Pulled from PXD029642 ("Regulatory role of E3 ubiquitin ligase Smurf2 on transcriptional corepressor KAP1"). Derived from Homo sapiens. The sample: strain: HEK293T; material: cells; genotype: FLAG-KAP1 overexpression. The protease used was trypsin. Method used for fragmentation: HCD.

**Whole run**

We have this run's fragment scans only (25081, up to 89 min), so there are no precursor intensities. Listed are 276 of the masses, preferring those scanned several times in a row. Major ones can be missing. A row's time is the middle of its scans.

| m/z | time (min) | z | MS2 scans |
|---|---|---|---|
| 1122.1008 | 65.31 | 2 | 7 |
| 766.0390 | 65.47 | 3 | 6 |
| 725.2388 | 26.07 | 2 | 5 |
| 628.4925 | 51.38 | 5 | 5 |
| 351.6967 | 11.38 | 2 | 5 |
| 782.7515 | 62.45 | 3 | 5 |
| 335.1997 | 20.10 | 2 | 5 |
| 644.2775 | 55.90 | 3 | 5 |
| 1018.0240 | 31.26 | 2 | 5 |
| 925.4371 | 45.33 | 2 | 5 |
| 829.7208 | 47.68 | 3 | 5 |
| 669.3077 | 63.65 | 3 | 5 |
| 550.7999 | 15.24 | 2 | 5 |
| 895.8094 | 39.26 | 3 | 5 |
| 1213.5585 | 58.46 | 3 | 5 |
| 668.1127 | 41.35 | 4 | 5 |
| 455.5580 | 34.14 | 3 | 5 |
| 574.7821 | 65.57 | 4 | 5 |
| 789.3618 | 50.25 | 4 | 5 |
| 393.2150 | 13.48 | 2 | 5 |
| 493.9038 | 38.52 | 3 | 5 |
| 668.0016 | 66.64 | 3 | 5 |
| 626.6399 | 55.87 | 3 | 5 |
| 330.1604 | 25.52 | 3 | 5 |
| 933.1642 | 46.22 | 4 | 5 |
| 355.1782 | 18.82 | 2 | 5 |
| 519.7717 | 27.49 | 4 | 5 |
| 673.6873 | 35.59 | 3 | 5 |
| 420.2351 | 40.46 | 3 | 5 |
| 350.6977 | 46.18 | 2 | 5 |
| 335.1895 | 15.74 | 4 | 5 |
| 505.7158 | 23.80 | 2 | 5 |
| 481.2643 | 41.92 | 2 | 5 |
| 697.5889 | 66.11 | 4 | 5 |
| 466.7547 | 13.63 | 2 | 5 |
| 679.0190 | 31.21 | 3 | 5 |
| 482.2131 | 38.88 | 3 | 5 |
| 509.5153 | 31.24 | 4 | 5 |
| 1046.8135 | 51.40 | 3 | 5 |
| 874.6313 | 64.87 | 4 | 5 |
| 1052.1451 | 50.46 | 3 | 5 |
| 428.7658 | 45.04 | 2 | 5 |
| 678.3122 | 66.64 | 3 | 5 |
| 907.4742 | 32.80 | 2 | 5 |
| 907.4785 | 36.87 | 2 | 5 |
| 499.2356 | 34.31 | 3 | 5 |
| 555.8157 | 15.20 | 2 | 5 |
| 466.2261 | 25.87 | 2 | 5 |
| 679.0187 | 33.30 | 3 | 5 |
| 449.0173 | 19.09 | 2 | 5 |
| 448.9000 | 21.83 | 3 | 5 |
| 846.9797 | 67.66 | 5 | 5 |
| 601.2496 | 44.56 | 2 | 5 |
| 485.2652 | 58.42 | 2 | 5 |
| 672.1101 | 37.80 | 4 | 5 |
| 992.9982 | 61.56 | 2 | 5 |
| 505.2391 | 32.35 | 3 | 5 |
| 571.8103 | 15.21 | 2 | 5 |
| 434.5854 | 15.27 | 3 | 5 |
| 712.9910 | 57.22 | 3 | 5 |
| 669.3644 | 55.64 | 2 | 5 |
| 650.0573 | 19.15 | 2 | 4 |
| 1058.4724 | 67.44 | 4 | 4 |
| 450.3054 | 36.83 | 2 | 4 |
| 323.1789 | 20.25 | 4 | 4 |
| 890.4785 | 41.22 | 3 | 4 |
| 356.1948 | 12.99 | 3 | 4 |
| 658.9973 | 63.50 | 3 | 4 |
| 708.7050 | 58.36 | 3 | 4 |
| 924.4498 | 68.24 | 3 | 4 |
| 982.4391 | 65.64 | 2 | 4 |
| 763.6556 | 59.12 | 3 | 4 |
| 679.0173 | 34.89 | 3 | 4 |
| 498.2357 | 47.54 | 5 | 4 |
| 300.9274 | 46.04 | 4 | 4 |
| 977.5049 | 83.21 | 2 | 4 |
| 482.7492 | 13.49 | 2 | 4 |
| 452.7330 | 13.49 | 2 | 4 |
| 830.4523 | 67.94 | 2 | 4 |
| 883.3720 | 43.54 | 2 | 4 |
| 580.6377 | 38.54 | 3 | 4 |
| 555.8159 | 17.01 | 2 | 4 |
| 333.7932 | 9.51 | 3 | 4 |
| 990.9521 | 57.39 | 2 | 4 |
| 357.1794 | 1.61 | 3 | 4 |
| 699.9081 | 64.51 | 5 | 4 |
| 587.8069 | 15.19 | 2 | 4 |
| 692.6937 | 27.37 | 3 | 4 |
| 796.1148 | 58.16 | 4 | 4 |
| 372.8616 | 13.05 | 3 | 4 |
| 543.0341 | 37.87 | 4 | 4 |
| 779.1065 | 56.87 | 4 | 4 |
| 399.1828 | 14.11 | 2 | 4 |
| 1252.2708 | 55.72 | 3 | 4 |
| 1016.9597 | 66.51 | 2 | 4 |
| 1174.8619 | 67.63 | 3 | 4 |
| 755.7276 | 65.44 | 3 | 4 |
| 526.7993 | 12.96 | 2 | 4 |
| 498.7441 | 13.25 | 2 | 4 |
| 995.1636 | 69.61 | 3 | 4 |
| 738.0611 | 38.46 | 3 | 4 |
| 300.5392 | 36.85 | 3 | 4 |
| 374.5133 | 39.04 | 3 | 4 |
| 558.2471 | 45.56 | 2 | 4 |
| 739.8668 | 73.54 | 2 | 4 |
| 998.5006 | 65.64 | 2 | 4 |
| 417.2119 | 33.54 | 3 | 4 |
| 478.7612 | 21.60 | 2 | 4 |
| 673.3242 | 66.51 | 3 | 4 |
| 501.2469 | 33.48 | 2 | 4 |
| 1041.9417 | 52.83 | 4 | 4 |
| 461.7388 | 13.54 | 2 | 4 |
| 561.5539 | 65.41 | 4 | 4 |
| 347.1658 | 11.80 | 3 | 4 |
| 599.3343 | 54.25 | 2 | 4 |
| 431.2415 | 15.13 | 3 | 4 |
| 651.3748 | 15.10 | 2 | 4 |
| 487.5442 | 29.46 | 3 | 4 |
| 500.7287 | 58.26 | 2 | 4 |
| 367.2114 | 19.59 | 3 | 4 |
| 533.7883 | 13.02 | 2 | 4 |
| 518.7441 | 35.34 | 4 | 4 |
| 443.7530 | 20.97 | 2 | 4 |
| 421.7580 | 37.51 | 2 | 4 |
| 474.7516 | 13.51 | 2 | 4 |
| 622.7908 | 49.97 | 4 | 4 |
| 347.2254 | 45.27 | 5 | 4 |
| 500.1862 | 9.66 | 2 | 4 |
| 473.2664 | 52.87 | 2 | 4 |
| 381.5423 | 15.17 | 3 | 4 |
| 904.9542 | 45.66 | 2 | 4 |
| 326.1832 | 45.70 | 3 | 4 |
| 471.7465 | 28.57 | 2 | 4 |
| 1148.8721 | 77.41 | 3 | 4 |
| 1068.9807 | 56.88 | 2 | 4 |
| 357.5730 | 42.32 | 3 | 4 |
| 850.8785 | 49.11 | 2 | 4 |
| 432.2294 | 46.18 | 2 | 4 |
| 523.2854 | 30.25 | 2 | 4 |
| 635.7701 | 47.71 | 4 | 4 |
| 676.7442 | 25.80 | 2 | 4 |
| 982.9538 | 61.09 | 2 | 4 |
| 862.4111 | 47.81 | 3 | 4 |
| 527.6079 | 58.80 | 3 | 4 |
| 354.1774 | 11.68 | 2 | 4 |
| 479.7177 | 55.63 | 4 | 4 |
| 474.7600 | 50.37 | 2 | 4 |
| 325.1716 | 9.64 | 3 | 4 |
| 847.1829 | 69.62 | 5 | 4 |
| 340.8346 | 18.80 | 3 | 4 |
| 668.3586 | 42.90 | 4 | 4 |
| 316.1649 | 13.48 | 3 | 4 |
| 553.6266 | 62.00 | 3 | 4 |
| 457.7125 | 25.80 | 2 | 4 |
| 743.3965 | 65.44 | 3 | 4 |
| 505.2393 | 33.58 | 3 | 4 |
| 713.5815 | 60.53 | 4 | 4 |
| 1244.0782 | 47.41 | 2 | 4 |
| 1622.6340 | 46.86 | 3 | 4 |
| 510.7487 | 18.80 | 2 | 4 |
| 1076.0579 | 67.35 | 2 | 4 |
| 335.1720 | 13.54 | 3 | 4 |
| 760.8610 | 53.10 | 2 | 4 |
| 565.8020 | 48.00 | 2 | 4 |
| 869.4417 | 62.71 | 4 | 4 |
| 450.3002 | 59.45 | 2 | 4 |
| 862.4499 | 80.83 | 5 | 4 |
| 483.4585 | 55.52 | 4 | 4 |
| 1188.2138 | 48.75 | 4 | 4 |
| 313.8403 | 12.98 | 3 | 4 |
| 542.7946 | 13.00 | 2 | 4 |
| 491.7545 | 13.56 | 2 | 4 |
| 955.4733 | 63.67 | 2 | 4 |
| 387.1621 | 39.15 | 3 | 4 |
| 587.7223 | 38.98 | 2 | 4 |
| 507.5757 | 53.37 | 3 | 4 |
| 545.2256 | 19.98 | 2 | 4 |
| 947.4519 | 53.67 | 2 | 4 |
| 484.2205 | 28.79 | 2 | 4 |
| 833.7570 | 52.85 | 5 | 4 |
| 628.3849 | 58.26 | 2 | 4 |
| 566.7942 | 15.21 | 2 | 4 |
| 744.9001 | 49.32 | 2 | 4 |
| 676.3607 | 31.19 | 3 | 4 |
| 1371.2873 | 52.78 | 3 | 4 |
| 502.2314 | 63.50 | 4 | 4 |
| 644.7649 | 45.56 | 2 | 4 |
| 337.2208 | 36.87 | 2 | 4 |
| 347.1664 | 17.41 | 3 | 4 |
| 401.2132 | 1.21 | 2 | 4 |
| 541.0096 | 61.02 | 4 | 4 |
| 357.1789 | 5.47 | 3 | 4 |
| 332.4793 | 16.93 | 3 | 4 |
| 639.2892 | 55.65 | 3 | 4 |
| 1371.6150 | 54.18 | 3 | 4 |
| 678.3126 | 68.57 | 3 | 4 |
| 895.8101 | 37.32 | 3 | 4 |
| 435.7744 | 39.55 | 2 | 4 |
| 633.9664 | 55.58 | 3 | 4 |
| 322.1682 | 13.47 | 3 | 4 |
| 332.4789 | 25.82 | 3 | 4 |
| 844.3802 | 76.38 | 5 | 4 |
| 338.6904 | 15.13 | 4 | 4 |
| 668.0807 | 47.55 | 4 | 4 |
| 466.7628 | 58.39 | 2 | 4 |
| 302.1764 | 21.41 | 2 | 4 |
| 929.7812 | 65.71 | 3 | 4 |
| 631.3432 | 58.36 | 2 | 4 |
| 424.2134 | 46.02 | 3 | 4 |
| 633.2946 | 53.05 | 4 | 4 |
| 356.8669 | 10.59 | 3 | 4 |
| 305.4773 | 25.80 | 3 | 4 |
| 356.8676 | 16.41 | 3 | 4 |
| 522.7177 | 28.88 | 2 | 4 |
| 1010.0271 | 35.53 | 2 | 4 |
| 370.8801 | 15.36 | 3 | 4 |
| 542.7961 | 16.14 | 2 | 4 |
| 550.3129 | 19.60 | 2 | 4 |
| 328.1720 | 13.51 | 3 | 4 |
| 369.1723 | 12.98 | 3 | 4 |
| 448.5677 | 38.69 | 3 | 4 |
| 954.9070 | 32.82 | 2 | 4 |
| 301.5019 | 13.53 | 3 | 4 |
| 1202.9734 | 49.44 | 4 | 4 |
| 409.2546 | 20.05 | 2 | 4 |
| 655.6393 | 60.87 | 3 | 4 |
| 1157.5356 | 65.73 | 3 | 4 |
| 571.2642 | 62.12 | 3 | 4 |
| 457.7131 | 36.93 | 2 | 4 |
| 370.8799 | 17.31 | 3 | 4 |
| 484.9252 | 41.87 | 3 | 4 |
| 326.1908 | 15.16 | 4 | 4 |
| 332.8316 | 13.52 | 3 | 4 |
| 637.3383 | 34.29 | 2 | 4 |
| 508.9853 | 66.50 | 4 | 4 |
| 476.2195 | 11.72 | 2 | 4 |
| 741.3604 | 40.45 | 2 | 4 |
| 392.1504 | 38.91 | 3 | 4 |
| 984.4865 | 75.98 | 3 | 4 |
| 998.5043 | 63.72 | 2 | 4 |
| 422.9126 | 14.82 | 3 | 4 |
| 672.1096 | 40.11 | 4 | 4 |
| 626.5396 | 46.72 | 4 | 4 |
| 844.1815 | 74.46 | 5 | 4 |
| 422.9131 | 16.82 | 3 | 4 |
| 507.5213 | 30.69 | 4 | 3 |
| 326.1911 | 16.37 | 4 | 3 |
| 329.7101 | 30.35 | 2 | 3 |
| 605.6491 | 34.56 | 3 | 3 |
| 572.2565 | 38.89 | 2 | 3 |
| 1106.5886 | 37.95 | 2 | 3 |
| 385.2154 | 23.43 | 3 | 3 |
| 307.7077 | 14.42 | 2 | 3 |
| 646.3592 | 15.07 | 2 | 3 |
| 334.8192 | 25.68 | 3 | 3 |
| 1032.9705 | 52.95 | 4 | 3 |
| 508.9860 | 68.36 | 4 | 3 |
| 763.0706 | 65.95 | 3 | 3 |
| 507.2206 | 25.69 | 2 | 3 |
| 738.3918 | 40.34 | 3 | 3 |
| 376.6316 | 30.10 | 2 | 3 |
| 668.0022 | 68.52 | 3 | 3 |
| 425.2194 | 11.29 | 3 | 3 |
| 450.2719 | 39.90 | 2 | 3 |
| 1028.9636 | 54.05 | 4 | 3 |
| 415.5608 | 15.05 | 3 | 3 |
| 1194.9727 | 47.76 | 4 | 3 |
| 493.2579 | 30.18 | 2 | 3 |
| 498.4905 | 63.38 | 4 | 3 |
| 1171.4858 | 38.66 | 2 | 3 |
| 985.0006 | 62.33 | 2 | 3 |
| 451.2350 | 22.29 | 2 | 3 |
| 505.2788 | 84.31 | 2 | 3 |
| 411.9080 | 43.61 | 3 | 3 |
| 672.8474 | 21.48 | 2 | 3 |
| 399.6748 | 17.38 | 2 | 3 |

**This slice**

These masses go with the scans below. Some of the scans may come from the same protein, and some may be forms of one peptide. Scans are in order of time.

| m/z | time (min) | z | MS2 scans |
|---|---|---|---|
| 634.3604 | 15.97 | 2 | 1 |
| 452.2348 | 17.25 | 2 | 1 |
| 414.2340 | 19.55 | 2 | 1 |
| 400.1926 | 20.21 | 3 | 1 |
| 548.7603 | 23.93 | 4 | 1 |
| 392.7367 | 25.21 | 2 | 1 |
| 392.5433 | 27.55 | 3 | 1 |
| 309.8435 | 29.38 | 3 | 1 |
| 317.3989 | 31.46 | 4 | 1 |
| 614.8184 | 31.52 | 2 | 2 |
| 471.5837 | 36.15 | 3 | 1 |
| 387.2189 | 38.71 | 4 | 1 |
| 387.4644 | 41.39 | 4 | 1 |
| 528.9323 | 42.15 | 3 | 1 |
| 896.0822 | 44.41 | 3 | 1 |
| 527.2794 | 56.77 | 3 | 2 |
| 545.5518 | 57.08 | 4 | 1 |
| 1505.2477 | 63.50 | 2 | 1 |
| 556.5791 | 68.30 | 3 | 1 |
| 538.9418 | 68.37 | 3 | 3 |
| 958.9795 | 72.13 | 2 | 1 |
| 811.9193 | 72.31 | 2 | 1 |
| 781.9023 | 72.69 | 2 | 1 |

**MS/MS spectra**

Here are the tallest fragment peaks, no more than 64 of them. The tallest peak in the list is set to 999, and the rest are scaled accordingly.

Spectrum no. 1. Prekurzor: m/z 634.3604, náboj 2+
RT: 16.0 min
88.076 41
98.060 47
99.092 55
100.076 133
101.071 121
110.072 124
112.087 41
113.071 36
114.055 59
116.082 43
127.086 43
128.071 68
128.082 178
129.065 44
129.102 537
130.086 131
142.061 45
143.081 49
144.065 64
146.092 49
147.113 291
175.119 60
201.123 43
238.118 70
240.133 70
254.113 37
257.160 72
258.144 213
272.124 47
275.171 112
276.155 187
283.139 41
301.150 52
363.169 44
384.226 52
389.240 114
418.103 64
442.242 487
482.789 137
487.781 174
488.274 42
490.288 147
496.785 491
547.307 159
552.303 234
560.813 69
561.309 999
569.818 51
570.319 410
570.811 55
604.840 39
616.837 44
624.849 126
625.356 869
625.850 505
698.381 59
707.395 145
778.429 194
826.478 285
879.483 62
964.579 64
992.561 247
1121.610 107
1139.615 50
Leading candidate: none found
Several fragments fit a peptide of similar m/z: RLGDKHATLQK (2+), giving y1 147.11, y2 275.17, b4 442.24, b6 707.40, b7 778.43, b8 879.48, b9 992.56

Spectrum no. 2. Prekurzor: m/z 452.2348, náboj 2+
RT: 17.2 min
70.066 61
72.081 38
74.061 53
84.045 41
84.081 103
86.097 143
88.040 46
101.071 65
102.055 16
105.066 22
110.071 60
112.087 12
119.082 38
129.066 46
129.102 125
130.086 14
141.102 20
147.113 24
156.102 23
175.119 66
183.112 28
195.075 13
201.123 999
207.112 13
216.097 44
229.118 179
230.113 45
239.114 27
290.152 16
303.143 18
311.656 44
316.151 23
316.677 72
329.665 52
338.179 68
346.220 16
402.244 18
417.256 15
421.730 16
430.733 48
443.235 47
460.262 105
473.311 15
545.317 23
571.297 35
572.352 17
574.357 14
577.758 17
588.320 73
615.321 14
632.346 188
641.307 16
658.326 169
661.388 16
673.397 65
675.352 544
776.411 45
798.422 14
Leading candidate: DISQNK[+43.0058]R
Conf.: 90%
Other possibilities: none found
From: Heat shock 70 kDa protein 1A (HSPA1A, P0DMV8) (or a close relative)
Marked peaks:
Q-NH3 immonium: 84.05
L/I immonium: 86.10
a1: 88.04
Q immonium: 101.07
R-NH3 immonium: 112.09
y1: 175.12
a2: 201.12
int(SQ): 216.10
b2: 229.12
b3: 316.15
y5-NH3 2+: 329.67
y5 2+: 338.18
y2: 346.22
prec-H2O 2+: 443.24
y3: 460.26
y4-NH3: 571.30
y4: 588.32
y5-NH3: 658.33
y5: 675.35

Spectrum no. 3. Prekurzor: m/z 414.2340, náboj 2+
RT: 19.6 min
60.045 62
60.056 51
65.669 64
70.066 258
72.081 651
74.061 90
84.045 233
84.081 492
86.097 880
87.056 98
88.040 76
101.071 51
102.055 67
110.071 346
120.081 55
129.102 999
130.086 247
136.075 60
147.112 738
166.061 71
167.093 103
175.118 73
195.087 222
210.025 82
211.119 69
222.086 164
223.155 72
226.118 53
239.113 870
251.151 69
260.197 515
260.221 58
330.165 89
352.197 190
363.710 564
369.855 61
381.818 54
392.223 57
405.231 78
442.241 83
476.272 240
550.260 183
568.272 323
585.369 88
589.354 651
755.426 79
Leading candidate: THLSEIK
Conf.: 99%
Other possibilities: none found
From: Zinc finger protein 551 (ZNF551, Q7Z340)
Marked peaks:
S immonium: 60.05
a1: 74.06
E-H2O immonium: 84.05
K-NH3 immonium: 84.08
L/I immonium: 86.10
E immonium: 102.06
H immonium: 110.07
y1-H2O: 129.10
y1-NH3: 130.09
y1: 147.11
a2: 211.12
int(HL-CO): 223.16
b2: 239.11
int(HL): 251.15
y2: 260.20
int(LSE): 330.17
b3: 352.20
y6 2+: 363.71
prec-H2O 2+: 405.23
y4: 476.27
b5-H2O: 550.26
b5: 568.27
y5: 589.35

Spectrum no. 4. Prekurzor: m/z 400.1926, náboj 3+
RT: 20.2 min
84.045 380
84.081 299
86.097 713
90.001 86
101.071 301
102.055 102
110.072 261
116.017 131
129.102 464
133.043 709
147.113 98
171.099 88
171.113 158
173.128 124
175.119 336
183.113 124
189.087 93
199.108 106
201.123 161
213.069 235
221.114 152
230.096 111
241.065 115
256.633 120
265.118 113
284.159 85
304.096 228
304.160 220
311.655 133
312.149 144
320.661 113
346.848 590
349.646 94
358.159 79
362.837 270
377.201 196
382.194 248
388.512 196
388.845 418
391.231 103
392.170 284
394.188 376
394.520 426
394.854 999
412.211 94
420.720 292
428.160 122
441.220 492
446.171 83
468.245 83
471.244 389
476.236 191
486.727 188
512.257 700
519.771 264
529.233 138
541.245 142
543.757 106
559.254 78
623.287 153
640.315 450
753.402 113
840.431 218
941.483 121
Leading candidate: C[+57.0215]PTSLQAHER
Conf.: 99%
Other possibilities: none found
From: Zinc finger protein 101 (ZNF101, Q8IZC7)
Marked peaks:
E-H2O immonium: 84.05
L/I immonium: 86.10
Q immonium: 101.07
E immonium: 102.06
H immonium: 110.07
a1: 133.04
int(PT-CO): 171.11
int(SL-CO): 173.13
y1: 175.12
int(SL-H2O): 183.11
int(TS): 189.09
int(PT): 199.11
int(SL): 201.12
y3 2+: 221.11
a2: 230.10
y4 2+: 256.63
y2: 304.16
y5-H2O 2+: 311.66
y5-NH3 2+: 312.15
y5 2+: 320.66
y9 3+: 346.85
y6 2+: 377.20
prec-H2O 3+: 394.19
prec-NH3 3+: 394.52
y7-NH3 2+: 412.21
y7 2+: 420.72
b4-H2O: 428.16
y3: 441.22
b4: 446.17
y8 2+: 471.24
y4: 512.26
y9 2+: 519.77
b5-H2O: 541.25
b5: 559.25
y5-NH3: 623.29
y5: 640.32
y6: 753.40
y7: 840.43
y8: 941.48

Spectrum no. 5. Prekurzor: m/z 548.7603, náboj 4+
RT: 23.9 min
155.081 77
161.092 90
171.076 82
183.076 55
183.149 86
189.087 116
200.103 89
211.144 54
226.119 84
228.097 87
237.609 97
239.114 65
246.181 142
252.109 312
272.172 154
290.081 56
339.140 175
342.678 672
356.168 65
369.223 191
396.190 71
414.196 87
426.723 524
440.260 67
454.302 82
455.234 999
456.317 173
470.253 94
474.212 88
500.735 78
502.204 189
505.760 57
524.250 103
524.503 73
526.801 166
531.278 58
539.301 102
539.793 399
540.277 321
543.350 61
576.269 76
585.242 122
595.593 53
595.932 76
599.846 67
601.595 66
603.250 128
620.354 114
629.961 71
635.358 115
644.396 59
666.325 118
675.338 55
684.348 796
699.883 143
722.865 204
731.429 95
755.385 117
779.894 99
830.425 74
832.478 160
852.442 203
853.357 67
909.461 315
Leading candidate: no reliable match

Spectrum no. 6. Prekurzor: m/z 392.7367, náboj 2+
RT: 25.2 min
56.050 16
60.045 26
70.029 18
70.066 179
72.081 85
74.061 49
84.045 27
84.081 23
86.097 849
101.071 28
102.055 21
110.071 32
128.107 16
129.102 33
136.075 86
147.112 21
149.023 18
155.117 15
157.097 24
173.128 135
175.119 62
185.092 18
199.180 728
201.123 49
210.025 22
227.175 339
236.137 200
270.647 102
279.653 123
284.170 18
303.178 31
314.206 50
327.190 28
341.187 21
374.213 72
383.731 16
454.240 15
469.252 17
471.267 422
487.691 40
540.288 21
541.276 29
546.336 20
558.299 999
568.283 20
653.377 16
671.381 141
Leading candidate: LLSPAQR
Conf.: 99%
Other possibilities: none found
From: Zinc finger protein 337 (ZNF337, Q9Y3M9) (or a close relative)
Marked peaks:
S immonium: 60.05
P immonium: 70.07
Q-NH3 immonium: 84.05
L/I immonium: 86.10
Q immonium: 101.07
int(SP-CO): 157.10
int(LS-CO): 173.13
y1: 175.12
int(SP): 185.09
a2: 199.18
int(LS): 201.12
b2: 227.18
y4 2+: 236.14
y5-H2O 2+: 270.65
y5 2+: 279.65
y2: 303.18
b3: 314.21
y6-H2O 2+: 327.19
y3: 374.21
prec-H2O 2+: 383.73
y4-NH3: 454.24
y4: 471.27
y5-H2O: 540.29
y5-NH3: 541.28
y5: 558.30
y6-H2O: 653.38
y6: 671.38

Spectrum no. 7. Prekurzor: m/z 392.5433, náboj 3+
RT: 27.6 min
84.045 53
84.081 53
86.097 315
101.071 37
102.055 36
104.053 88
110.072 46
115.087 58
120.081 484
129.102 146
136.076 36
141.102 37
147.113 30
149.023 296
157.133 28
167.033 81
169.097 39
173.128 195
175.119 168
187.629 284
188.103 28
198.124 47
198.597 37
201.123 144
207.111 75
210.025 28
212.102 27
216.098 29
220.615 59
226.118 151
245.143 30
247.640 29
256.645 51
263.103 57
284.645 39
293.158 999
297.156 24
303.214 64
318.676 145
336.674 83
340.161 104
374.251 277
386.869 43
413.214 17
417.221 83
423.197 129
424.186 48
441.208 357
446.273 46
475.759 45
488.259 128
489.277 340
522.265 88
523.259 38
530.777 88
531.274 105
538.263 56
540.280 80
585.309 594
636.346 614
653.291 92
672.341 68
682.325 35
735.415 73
Leading candidate: PQNTVFDAKR
Conf.: 99%
Other possibilities: none found
From: Heat shock 70 kDa protein 1A (HSPA1A, P0DMV8) (or a close relative)
Marked peaks:
Q-NH3 immonium: 84.05
K-NH3 immonium: 84.08
Q immonium: 101.07
F immonium: 120.08
int(TV-CO): 173.13
y1: 175.12
y3 2+: 187.63
int(NT-CO): 188.10
a2: 198.12
int(TV): 201.12
int(NT): 216.10
b2: 226.12
y4 2+: 245.14
int(FD): 263.10
y2: 303.21
y5 2+: 318.68
b3: 340.16
y3: 374.25
prec-NH3 3+: 386.87
a4: 413.21
b4-H2O: 423.20
b4-NH3: 424.19
b4: 441.21
y8 2+: 475.76
y4: 489.28
b5-H2O: 522.27
y9-H2O 2+: 530.78
y9-NH3 2+: 531.27
b5: 540.28
y5: 636.35
y6: 735.42

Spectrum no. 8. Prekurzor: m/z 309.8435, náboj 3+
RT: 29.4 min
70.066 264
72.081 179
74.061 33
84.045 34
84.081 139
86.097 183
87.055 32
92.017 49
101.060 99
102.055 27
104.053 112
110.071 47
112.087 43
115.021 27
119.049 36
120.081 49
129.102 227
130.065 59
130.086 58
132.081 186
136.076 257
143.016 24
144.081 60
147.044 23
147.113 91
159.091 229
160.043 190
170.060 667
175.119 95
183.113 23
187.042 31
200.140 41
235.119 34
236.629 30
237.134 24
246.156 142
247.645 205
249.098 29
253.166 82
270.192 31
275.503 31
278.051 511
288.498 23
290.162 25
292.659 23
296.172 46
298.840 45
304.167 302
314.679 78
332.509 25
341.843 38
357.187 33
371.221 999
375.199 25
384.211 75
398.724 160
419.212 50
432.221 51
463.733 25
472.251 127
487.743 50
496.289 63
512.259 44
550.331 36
Leading candidate: WLRPEAR
Conf.: 99%
Other possibilities: none found
From: Zinc finger protein 197 (ZNF197, O14709) (or a close relative)
Marked peaks:
P immonium: 70.07
E-H2O immonium: 84.05
L/I immonium: 86.10
E immonium: 102.06
R-NH3 immonium: 112.09
W immonium: 159.09
y1: 175.12
y4 2+: 236.63
y2: 246.16
prec-NH3 3+: 304.17
y5 2+: 314.68
y3-H2O: 357.19
y6 2+: 371.22
y3: 375.20
y4: 472.25
int(LRPE): 496.29

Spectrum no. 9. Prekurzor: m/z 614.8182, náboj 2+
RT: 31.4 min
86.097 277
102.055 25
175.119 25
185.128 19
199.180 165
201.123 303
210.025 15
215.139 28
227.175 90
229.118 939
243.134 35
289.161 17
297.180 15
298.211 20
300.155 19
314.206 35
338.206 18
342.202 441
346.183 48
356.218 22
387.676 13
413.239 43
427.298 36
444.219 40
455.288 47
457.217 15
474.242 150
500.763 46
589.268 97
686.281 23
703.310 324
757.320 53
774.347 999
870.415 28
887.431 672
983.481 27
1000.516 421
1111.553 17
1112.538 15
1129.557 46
Leading candidate: VEIIANDQGNR
Conf.: 50%
Other possibilities: VEILANDQGNR 50%
From: Heat shock 70 kDa protein 1A (HSPA1A, P0DMV8) (or a close relative)
Marked peaks under the best match:
L/I immonium: 86.10
E immonium: 102.06
y1: 175.12
int(IA): 185.13
int(II-CO): 199.18
a2: 201.12
int(EI-CO): 215.14
int(II): 227.18
b2: 229.12
int(EI): 243.13
y2: 289.16
int(IIA): 298.21
a3: 314.21
int(EII-H2O): 338.21
b3: 342.20
y3: 346.18
int(EII): 356.22
y7 2+: 387.68
y8 2+: 444.22
b4: 455.29
y4-NH3: 457.22
y4: 474.24
y9 2+: 500.76
y5: 589.27
y6-NH3: 686.28
y6: 703.31
y7-NH3: 757.32
y7: 774.35
y8: 887.43
y9-NH3: 983.48
y9: 1000.52
y10-H2O: 1111.55
y10-NH3: 1112.54
y10: 1129.56

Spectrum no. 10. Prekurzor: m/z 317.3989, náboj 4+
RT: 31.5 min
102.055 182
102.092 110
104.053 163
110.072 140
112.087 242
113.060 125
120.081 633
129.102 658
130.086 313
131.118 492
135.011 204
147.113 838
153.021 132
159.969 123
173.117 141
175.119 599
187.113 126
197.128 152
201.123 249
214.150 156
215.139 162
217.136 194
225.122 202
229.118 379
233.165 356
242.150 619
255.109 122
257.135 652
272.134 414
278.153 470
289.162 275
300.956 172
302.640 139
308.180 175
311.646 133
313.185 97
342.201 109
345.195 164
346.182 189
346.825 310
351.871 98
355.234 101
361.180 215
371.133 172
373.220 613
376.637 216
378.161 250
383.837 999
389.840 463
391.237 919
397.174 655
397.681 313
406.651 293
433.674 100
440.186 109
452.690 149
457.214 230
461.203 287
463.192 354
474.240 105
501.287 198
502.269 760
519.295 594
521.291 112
Leading candidate: VEIIANDQGNR with a calcium ion in place of two protons (+37.947 Da); the site is not settled
Conf.: 45%
Other possibilities: VEILANDQGNR with a calcium ion in place of two protons (+37.947 Da) (unlocalised) 45%
From: Heat shock 70 kDa protein 1A (HSPA1A, P0DMV8) (or a close relative)
Marked peaks under the best match:
E immonium: 102.06
R-NH3 immonium: 112.09
y1: 175.12
a2: 201.12
b2: 229.12
y2-NH3: 272.13
y2: 289.16
b3: 342.20
y3: 346.18
y6 2+: 371.13
y7 2+: 406.65
y4-NH3: 457.21
y8 2+: 463.19
y4: 474.24

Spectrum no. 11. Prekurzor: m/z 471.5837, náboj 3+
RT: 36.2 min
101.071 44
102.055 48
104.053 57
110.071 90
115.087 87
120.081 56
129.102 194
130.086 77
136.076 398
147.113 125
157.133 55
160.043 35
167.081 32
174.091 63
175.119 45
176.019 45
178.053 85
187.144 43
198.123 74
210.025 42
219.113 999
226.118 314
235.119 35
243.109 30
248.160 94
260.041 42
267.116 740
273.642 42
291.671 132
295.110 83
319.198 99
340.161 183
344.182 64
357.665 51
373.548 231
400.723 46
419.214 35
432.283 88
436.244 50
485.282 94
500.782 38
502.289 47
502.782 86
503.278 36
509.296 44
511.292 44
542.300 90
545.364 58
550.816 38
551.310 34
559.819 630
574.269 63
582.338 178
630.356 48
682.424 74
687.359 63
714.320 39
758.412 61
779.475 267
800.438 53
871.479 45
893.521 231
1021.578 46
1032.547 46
Leading candidate: YMPQNPHIIATK
Conf.: 99%
Other possibilities: none found
From: Histone-binding protein RBBP7 (RBBP7, Q16576)
Marked peaks:
Q immonium: 101.07
M immonium: 104.05
H immonium: 110.07
y1-H2O: 129.10
y1-NH3: 130.09
Y immonium: 136.08
y1: 147.11
int(PQ-CO): 198.12
int(PQ): 226.12
int(PH): 235.12
int(QN): 243.11
y2: 248.16
a2: 267.12
b2: 295.11
y3: 319.20
int(PQN): 340.16
y10 3+: 373.55
y4: 432.28
y9-H2O 2+: 502.29
y9-NH3 2+: 502.78
y9 2+: 511.29
y5: 545.36
y10-H2O 2+: 550.82
y10-NH3 2+: 551.31
y10 2+: 559.82
int(PQNPH): 574.27
y6: 682.42
int(PQNPHI): 687.36
y7: 779.48
y8: 893.52
y9: 1021.58

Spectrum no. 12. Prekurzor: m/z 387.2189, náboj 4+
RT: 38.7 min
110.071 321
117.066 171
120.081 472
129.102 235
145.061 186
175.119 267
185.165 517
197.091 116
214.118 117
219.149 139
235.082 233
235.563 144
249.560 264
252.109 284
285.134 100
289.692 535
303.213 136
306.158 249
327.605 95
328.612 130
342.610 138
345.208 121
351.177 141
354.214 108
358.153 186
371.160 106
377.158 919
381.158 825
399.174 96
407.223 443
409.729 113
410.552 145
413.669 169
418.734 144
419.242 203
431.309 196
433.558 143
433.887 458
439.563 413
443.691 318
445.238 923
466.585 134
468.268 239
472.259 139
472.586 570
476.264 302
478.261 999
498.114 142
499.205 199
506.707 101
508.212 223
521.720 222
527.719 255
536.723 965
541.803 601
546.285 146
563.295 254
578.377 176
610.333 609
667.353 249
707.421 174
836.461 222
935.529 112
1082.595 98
Leading candidate: LVNHFVEEFKRK
Conf.: 99%
Other possibilities: none found
From: Heat shock 70 kDa protein 1A (HSPA1A, P0DMV8)
Marked peaks:
H immonium: 110.07
F immonium: 120.08
y1-H2O: 129.10
a2: 185.17
int(VN): 214.12
int(NH): 252.11
int(HF): 285.13
y4 2+: 289.69
y2: 303.21
y5-H2O 2+: 345.21
int(VNH): 351.18
y5 2+: 354.21
int(NHF): 399.17
y9 3+: 407.22
y6-H2O 2+: 409.73
y6 2+: 418.73
y3: 431.31
y10 3+: 445.24
y7 2+: 468.27
y11 3+: 478.26
y8 2+: 541.80
y4: 578.38
y9 2+: 610.33
y10 2+: 667.35
y5: 707.42
y6: 836.46
y7: 935.53
y8: 1082.60

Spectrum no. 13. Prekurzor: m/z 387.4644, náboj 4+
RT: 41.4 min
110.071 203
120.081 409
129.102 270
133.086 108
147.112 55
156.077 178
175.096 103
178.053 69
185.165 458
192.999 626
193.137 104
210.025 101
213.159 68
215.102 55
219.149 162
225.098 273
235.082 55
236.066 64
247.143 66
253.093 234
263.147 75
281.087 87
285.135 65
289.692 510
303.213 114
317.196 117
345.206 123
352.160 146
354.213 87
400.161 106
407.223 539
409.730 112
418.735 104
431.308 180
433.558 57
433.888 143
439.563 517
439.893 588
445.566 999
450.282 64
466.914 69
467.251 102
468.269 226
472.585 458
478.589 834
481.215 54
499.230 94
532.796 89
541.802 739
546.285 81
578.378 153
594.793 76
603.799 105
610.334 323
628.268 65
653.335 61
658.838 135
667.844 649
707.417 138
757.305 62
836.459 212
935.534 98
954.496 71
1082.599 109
Relative to scan 12, this peptide measures about 0.98 Da heavier. Recurring here: scan 12's y6, y6 2+, y7, y7 2+, y8, y8 2+, y9 2+ and y9 3+. Shifted by that mass, divided by the ion's charge: scan 12's y10 2+ to 667.84, y10 3+ to 445.57, y11 3+ to 478.59.
Leading candidate: LVN[+0.9840]HFVEEFKRK
Conf.: 98%
Other possibilities: none found
From: Heat shock 70 kDa protein 1A (HSPA1A, P0DMV8)
Marked peaks:
H immonium: 110.07
F immonium: 120.08
y1-H2O: 129.10
y1: 147.11
a2: 185.17
b2: 213.16
int(VN[+0.9840]): 215.10
int(FV-CO): 219.15
int(N[+0.9840]H-CO): 225.10
int(FV): 247.14
int(N[+0.9840]H): 253.09
int(HF): 285.14
y4 2+: 289.69
y2: 303.21
y5-H2O 2+: 345.21
int(VN[+0.9840]H): 352.16
y5 2+: 354.21
int(N[+0.9840]HF): 400.16
y9 3+: 407.22
y6-H2O 2+: 409.73
y6 2+: 418.74
y3: 431.31
y10 3+: 445.57
y7 2+: 468.27
y11 3+: 478.59
int(VN[+0.9840]HF): 499.23
y8-H2O 2+: 532.80
y8 2+: 541.80
y4: 578.38
y9 2+: 610.33
y10-H2O 2+: 658.84
y10 2+: 667.84
y5: 707.42
y6: 836.46
y7: 935.53
y8: 1082.60

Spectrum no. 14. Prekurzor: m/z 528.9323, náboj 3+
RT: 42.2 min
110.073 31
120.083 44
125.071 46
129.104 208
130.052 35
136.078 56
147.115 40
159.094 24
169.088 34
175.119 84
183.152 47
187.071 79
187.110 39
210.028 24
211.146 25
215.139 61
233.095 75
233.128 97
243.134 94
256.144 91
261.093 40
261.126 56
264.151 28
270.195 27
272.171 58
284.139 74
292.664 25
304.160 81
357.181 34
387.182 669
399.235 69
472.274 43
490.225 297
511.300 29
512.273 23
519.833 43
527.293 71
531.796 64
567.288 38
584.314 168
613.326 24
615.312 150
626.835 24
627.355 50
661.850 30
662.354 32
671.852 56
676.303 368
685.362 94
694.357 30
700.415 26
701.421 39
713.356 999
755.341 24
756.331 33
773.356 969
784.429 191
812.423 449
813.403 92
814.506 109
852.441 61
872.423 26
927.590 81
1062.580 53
Leading candidate: RLEQGEVPWGEER
Conf.: 99%
Other possibilities: none found
From: Zinc finger protein 337 (ZNF337, Q9Y3M9)
Marked peaks:
W immonium: 159.09
y1: 175.12
int(GE): 187.07
int(LE-CO): 215.14
int(LE): 243.13
int(PW-CO): 256.14
b4 2+: 264.15
b2: 270.20
int(PW): 284.14
b5 2+: 292.66
y2: 304.16
b6 2+: 357.18
y6 2+: 387.18
b3: 399.24
y4: 490.23
b4: 527.29
b5-NH3: 567.29
b5: 584.31
y5: 676.30
a6: 685.36
b6: 713.36
y6-H2O: 755.34
y6-NH3: 756.33
y6: 773.36
a7: 784.43
b7: 812.42
y7: 872.42

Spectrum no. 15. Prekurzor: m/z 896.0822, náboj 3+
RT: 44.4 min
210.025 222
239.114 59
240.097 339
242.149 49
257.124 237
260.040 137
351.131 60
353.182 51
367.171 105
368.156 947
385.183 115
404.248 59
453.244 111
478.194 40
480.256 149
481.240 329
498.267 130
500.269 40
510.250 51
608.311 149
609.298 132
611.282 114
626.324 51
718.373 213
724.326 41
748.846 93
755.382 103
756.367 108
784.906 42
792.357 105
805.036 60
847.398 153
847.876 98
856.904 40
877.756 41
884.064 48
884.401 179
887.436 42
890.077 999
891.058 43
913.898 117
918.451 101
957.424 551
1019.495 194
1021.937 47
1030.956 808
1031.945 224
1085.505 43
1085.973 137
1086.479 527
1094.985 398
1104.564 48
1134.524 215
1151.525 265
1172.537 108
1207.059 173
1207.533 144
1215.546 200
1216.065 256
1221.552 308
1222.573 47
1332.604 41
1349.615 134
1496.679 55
Leading candidate: QQQLQFSDQSFQSDTAEGQEKEK
Conf.: 99%
Other possibilities: none found
From: Zinc finger protein 337 (ZNF337, Q9Y3M9)
Marked peaks:
b2-H2O: 239.11
b2-NH3: 240.10
int(QL): 242.15
b2: 257.12
b3-H2O: 367.17
b3-NH3: 368.16
b3: 385.18
y3: 404.25
int(QFSD): 478.19
b4-H2O: 480.26
b4-NH3: 481.24
b4: 498.27
y9 2+: 510.25
b5-H2O: 608.31
b5-NH3: 609.30
y11 2+: 611.28
b5: 626.32
y6: 718.37
y13 2+: 748.85
b6-H2O: 755.38
b6-NH3: 756.37
y14 2+: 792.36
y15-H2O 2+: 847.40
y15-NH3 2+: 847.88
prec-H2O 3+: 890.08
y16 2+: 913.90
y8: 918.45
y17 2+: 957.42
y9: 1019.50
y18-H2O 2+: 1021.94
y18 2+: 1030.96
b9-H2O: 1085.51
y19-H2O 2+: 1085.97
b9-NH3: 1086.48
y19 2+: 1094.99
y10: 1134.52
y20 2+: 1151.53
b10-H2O: 1172.54
y21 2+: 1215.55
y11: 1221.55
y12-NH3: 1332.60
y12: 1349.62
y13: 1496.68

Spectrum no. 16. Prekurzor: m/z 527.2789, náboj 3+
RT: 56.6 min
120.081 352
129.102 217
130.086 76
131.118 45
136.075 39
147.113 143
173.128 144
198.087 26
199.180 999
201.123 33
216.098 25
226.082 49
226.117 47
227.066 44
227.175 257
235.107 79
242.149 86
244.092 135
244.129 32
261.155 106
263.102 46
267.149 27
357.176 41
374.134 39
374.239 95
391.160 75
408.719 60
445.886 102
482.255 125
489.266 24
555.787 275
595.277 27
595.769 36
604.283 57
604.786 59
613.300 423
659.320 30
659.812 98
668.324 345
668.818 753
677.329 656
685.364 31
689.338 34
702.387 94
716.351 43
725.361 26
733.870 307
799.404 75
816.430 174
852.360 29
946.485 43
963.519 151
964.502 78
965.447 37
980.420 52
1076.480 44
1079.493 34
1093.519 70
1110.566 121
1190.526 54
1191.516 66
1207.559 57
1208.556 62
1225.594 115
Leading candidate: LLQDFFNGRDLNK
Conf.: 99%
Other possibilities: none found
From: Heat shock 70 kDa protein 1A (HSPA1A, P0DMV8)
Marked peaks:
F immonium: 120.08
y1-H2O: 129.10
y1-NH3: 130.09
y1: 147.11
a2: 199.18
int(QD-CO): 216.10
b2: 227.18
int(DF-CO): 235.11
int(LQ): 242.15
int(QD): 244.09
y2-NH3: 244.13
y2: 261.16
int(DF): 263.10
int(LQD): 357.18
y3: 374.24
int(QDF): 391.16
y7 2+: 408.72
y8 2+: 482.26
y4: 489.27
y9 2+: 555.79
y10-NH3 2+: 604.79
y10 2+: 613.30
y11-H2O 2+: 668.32
y11-NH3 2+: 668.82
y11 2+: 677.33
y6-NH3: 685.36
y6: 702.39
y12-NH3 2+: 725.36
y12 2+: 733.87
y7-NH3: 799.40
y7: 816.43
y9: 1110.57
y10: 1225.59

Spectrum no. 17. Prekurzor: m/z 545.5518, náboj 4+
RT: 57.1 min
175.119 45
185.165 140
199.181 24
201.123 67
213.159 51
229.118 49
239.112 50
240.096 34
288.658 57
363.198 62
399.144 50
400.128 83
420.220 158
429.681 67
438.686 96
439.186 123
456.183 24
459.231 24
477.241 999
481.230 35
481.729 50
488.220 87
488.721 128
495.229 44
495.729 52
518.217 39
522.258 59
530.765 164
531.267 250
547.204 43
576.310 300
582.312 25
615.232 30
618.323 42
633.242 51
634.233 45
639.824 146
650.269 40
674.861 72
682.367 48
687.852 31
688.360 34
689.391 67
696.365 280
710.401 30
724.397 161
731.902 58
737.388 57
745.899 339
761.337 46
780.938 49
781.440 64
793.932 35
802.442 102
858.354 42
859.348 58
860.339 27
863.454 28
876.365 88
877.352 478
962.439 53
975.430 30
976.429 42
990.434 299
Leading candidate: DAK[+43.0058]LDKAQIHDLVLVGGSTR
Conf.: 20%
Other possibilities: [+43.0058]-DAKLDKAQIHDLVLVGGSTR 5%; DAKLDK[+43.0058]AQIHDLVLVGGSTR 5%
From: Heat shock 70 kDa protein 1A (HSPA1A, P0DMV8), if the peptide is right
Marked peaks under the best match:
y1: 175.12
int(LV-CO): 185.17
int(LD-CO): 201.12
int(LV): 213.16
int(LD): 229.12
y6 2+: 288.66
y3: 363.20
y4: 420.22
y5-H2O: 459.23
y5: 477.24
y6: 576.31
b10 2+: 582.31
b11 2+: 639.82
b12-NH3 2+: 687.85
y7: 689.39
b12 2+: 696.37
y14-H2O 2+: 724.40
b13-NH3 2+: 737.39
b13 2+: 745.90
b14-NH3 2+: 793.93
b14 2+: 802.44

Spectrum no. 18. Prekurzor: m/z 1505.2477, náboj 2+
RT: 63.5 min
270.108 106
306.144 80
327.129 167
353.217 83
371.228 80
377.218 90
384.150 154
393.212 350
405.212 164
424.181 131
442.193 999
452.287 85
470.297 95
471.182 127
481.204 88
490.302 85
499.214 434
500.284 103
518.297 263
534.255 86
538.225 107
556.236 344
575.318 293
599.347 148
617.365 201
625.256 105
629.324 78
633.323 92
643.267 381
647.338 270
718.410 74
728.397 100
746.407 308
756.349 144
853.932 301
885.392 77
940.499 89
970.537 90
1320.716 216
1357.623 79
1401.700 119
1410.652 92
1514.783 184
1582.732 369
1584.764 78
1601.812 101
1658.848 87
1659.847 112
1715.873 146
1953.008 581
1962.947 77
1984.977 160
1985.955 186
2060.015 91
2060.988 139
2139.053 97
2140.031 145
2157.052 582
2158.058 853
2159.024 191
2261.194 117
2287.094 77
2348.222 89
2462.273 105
Leading candidate: unknown

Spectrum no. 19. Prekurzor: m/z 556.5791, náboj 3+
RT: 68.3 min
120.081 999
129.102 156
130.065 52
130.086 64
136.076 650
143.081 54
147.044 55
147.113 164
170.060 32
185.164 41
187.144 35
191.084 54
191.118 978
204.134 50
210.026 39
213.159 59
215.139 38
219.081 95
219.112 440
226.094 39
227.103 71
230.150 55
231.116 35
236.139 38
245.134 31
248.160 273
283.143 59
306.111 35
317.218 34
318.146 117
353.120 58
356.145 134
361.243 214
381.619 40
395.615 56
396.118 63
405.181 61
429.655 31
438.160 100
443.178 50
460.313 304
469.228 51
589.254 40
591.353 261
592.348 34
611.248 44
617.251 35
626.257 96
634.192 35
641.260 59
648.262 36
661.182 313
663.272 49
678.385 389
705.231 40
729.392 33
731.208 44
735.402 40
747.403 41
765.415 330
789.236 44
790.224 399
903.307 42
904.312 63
Leading candidate: AFYPEEISSMVLTK with an iron(III) ion in place of three protons (+52.911 Da) (unlocalised)
Conf.: 90%
Other possibilities: none found
From: Heat shock 70 kDa protein 1A (HSPA1A, P0DMV8) (or a close relative)
Marked peaks:
F immonium: 120.08
y1-H2O: 129.10
y1-NH3: 130.09
Y immonium: 136.08
y1: 147.11
int(VL-CO): 185.16
int(LT-CO): 187.14
int(SM-CO): 191.08
a2: 191.12
int(VL): 213.16
int(LT): 215.14
int(SM): 219.08
b2: 219.11
y2-H2O: 230.15
int(MV): 231.12
y2: 248.16
int(SSM): 306.11
int(SMV): 318.15
y3: 361.24
int(SSMV): 405.18
y4: 460.31
y5: 591.35
b5: 661.18
y6: 678.39
y7-H2O: 747.40
y7: 765.42
b6: 790.22
b7: 903.31

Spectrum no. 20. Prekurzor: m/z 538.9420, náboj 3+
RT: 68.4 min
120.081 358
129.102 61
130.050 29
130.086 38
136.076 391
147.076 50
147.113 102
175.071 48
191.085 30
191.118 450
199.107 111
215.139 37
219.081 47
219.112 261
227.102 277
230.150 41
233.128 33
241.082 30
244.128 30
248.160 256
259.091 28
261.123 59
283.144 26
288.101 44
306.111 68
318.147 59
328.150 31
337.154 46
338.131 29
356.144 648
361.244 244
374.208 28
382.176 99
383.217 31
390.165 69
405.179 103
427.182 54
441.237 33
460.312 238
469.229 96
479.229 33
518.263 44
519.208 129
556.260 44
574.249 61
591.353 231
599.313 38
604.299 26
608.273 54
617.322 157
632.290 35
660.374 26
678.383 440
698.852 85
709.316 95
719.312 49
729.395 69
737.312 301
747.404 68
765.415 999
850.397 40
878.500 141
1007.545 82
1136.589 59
Against scan 19, the neutral mass is about 52.91 Da lighter. Shared peaks include scan 19's b2, y1, y2, y3, y4, y5, y6 and y7. Shifted by that mass: that scan's b5 to 608.27, b6 to 737.31, b7 to 850.40.
Leading candidate: AFYPEEISSMVLTK
Conf.: 99%
Other possibilities: none found
From: Heat shock 70 kDa protein 1A (HSPA1A, P0DMV8) (or a close relative)
Marked peaks:
F immonium: 120.08
y1-H2O: 129.10
y1-NH3: 130.09
Y immonium: 136.08
int(SS-CO): 147.08
y1: 147.11
int(SS): 175.07
int(SM-CO): 191.09
a2: 191.12
int(PE-CO): 199.11
int(LT): 215.14
int(SM): 219.08
b2: 219.11
int(PE): 227.10
y2-H2O: 230.15
int(YP-CO): 233.13
int(EE-H2O): 241.08
y2: 248.16
int(EE): 259.09
int(YP): 261.12
int(SSM-H2O): 288.10
int(SSM): 306.11
int(SMV): 318.15
int(PEE): 356.14
y3: 361.24
y7-H2O 2+: 374.21
b3: 382.18
int(YPE): 390.17
int(SSMV): 405.18
y4: 460.31
int(PEEI): 469.23
b4: 479.23
int(YPEE): 519.21
int(PEEIS): 556.26
y5: 591.35
b5: 608.27
y11 2+: 617.32
y6-H2O: 660.37
y6: 678.38
y12 2+: 698.85
a6: 709.32
b6: 737.31
y7-H2O: 747.40
y7: 765.42
b7: 850.40
y8: 878.50
y9: 1007.55
y10: 1136.59

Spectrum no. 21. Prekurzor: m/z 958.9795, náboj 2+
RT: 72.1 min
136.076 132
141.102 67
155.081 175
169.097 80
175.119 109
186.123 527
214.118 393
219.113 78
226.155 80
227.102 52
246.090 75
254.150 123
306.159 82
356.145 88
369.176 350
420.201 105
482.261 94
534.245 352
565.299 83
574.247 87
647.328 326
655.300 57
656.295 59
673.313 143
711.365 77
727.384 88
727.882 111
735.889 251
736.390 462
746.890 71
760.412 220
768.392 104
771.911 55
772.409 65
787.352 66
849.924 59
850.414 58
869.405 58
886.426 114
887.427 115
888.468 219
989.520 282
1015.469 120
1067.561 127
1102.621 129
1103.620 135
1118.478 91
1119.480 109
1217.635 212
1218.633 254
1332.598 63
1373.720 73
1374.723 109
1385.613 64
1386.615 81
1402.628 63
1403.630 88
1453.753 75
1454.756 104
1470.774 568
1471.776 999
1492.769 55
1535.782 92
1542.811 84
Leading candidate: not identified

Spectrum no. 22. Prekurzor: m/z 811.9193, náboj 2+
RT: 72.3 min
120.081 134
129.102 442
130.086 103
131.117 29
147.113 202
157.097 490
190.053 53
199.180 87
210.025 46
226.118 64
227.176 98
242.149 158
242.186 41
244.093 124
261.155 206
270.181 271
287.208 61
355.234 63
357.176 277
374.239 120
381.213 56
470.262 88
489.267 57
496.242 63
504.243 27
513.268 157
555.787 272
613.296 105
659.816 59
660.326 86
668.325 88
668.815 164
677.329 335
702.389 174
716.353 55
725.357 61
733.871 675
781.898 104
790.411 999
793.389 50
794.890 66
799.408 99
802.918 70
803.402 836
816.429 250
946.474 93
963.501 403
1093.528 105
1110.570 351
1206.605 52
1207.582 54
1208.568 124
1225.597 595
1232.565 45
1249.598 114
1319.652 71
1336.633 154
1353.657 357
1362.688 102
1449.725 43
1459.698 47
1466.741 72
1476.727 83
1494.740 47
Against scan 16, the neutral mass is about 43.01 Da heavier. Shared peaks include that scan's y6, y7, y9, y9 2+, y10, y10 2+, y11 2+ and y12 2+. Shifted by that mass: that scan's b2 to 270.18.
Leading candidate: [+43.0058]-LLQDFFNGRDLNK
Conf.: 80%
Other possibilities: none found
From: Heat shock 70 kDa protein 1A (HSPA1A, P0DMV8), if the peptide is right
Marked peaks:
F immonium: 120.08
a1: 129.10
y1-NH3: 130.09
y1: 147.11
b1: 157.10
int(LQ): 242.15
a2: 242.19
int(QD): 244.09
y2: 261.16
b2: 270.18
int(LQD): 357.18
y3: 374.24
b3-NH3: 381.21
y4: 489.27
b4-NH3: 496.24
int(LQDF): 504.24
b4: 513.27
y9 2+: 555.79
y10 2+: 613.30
b5: 660.33
y11-H2O 2+: 668.33
y11-NH3 2+: 668.82
y11 2+: 677.33
y6: 702.39
y12-NH3 2+: 725.36
y12 2+: 733.87
y7-NH3: 799.41
prec-H2O 2+: 802.92
prec-NH3 2+: 803.40
y7: 816.43
y8-NH3: 946.47
y8: 963.50
y9-NH3: 1093.53
y9: 1110.57
y10-H2O: 1207.58
y10-NH3: 1208.57
y10: 1225.60
b10-NH3: 1232.57
b10: 1249.60
y11-NH3: 1336.63
y11: 1353.66
b11: 1362.69
y12-NH3: 1449.73
b12-NH3: 1459.70
y12: 1466.74
b12: 1476.73

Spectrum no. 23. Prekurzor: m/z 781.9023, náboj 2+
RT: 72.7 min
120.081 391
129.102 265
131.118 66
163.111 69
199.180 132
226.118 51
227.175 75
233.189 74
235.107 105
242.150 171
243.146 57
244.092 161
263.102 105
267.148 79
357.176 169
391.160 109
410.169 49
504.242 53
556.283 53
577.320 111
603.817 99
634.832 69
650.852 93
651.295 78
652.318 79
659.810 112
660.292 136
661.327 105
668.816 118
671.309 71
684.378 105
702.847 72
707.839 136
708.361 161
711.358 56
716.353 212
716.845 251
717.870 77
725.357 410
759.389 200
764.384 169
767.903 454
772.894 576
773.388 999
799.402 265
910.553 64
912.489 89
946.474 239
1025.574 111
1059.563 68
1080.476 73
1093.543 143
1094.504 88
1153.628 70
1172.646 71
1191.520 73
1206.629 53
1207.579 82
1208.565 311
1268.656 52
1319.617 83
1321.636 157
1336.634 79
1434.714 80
Leading candidate: LLQDFFNGRDLN[-17.0265]K
Conf.: 40%
Other possibilities: LLQDFFN[-17.0265]GRDLNK 35%
From: Heat shock 70 kDa protein 1A (HSPA1A, P0DMV8), if the peptide is right
Marked peaks under the best match:
F immonium: 120.08
y1-H2O: 129.10
a2: 199.18
y2-H2O: 226.12
b2: 227.18
int(DF-CO): 235.11
int(LQ): 242.15
int(QD): 244.09
int(DF): 263.10
int(LQD): 357.18
int(QDF): 391.16
int(DFF): 410.17
int(LQDF): 504.24
y11-H2O 2+: 659.81
y11 2+: 668.82
y12-H2O 2+: 716.35
y12-NH3 2+: 716.85
y12 2+: 725.36
prec-H2O 2+: 772.89
prec-NH3 2+: 773.39
y7: 799.40
y8: 946.47
y9: 1093.54
y10: 1208.57
y11: 1336.63

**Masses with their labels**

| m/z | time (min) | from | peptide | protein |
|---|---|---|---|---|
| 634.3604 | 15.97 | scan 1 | no label | - |
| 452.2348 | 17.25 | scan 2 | DISQNK[+43.0058]R | HSPA1A (or a close relative) |
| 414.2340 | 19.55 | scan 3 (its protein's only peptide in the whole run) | THLSEIK | ZNF551 (rests on one peptide) |
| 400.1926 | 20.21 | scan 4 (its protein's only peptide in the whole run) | C[+57.0215]PTSLQAHER | ZNF101 (rests on one peptide) |
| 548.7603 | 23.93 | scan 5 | no label | - |
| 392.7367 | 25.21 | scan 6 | LLSPAQR | ZNF337 (or a close relative) |
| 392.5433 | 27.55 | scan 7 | PQNTVFDAKR | HSPA1A (or a close relative) |
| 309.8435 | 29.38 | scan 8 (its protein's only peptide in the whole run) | WLRPEAR | ZNF197 (or a close relative) (rests on one peptide) |
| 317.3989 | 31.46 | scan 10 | VEIIANDQGNR with a calcium ion in place of two protons (+37.947 Da) (unlocalised) (I or L uncertain) | HSPA1A (or a close relative) |
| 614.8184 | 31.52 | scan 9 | VEIIANDQGNR (I or L uncertain) | HSPA1A (or a close relative) |
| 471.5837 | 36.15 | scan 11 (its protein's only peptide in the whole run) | YMPQNPHIIATK | RBBP7 (rests on one peptide) |
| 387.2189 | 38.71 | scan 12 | LVNHFVEEFKRK | HSPA1A |
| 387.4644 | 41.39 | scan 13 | LVN[+0.9840]HFVEEFKRK | HSPA1A |
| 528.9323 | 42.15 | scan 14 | RLEQGEVPWGEER | ZNF337 |
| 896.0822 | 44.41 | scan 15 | QQQLQFSDQSFQSDTAEGQEKEK | ZNF337 |
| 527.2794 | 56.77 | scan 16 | LLQDFFNGRDLNK | HSPA1A |
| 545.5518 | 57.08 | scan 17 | DAK[+43.0058]LDKAQIHDLVLVGGSTR (only a guess) | HSPA1A, if the peptide is right |
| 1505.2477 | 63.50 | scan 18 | no label | - |
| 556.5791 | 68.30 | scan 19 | AFYPEEISSMVLTK and an iron(III) ion in place of three protons (+52.911 Da), position not fixed by the fragments | HSPA1A (or a close relative) |
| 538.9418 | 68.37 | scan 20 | AFYPEEISSMVLTK | HSPA1A (or a close relative) |
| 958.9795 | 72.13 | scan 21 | no label | - |
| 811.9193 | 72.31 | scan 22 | [+43.0058]-LLQDFFNGRDLNK (uncertain) | HSPA1A, if the peptide is right |
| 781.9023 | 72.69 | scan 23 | LLQDFFNGRDLN[-17.0265]K (only a guess) | HSPA1A, if the peptide is right |

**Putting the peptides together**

- Scans 2, 7, 9, 10, 12, 13, 16, 19 and 20: 6 peptides of Heat shock 70 kDa protein 1A (HSPA1A, P0DMV8). These scans cover residues 26-36, 63-72, 113-126, 237-248, 252-258 and 349-361 of its 641 residues. 4 of the peptides could also come from a close relative. Scans 17, 22 and 23 may belong here too.
- Scans 6, 14 and 15: 3 peptides of Zinc finger protein 337 (ZNF337, Q9Y3M9). These scans cover residues 28-34, 63-75 and 103-125 of its 751 residues. 1 of the peptides could also come from a close relative.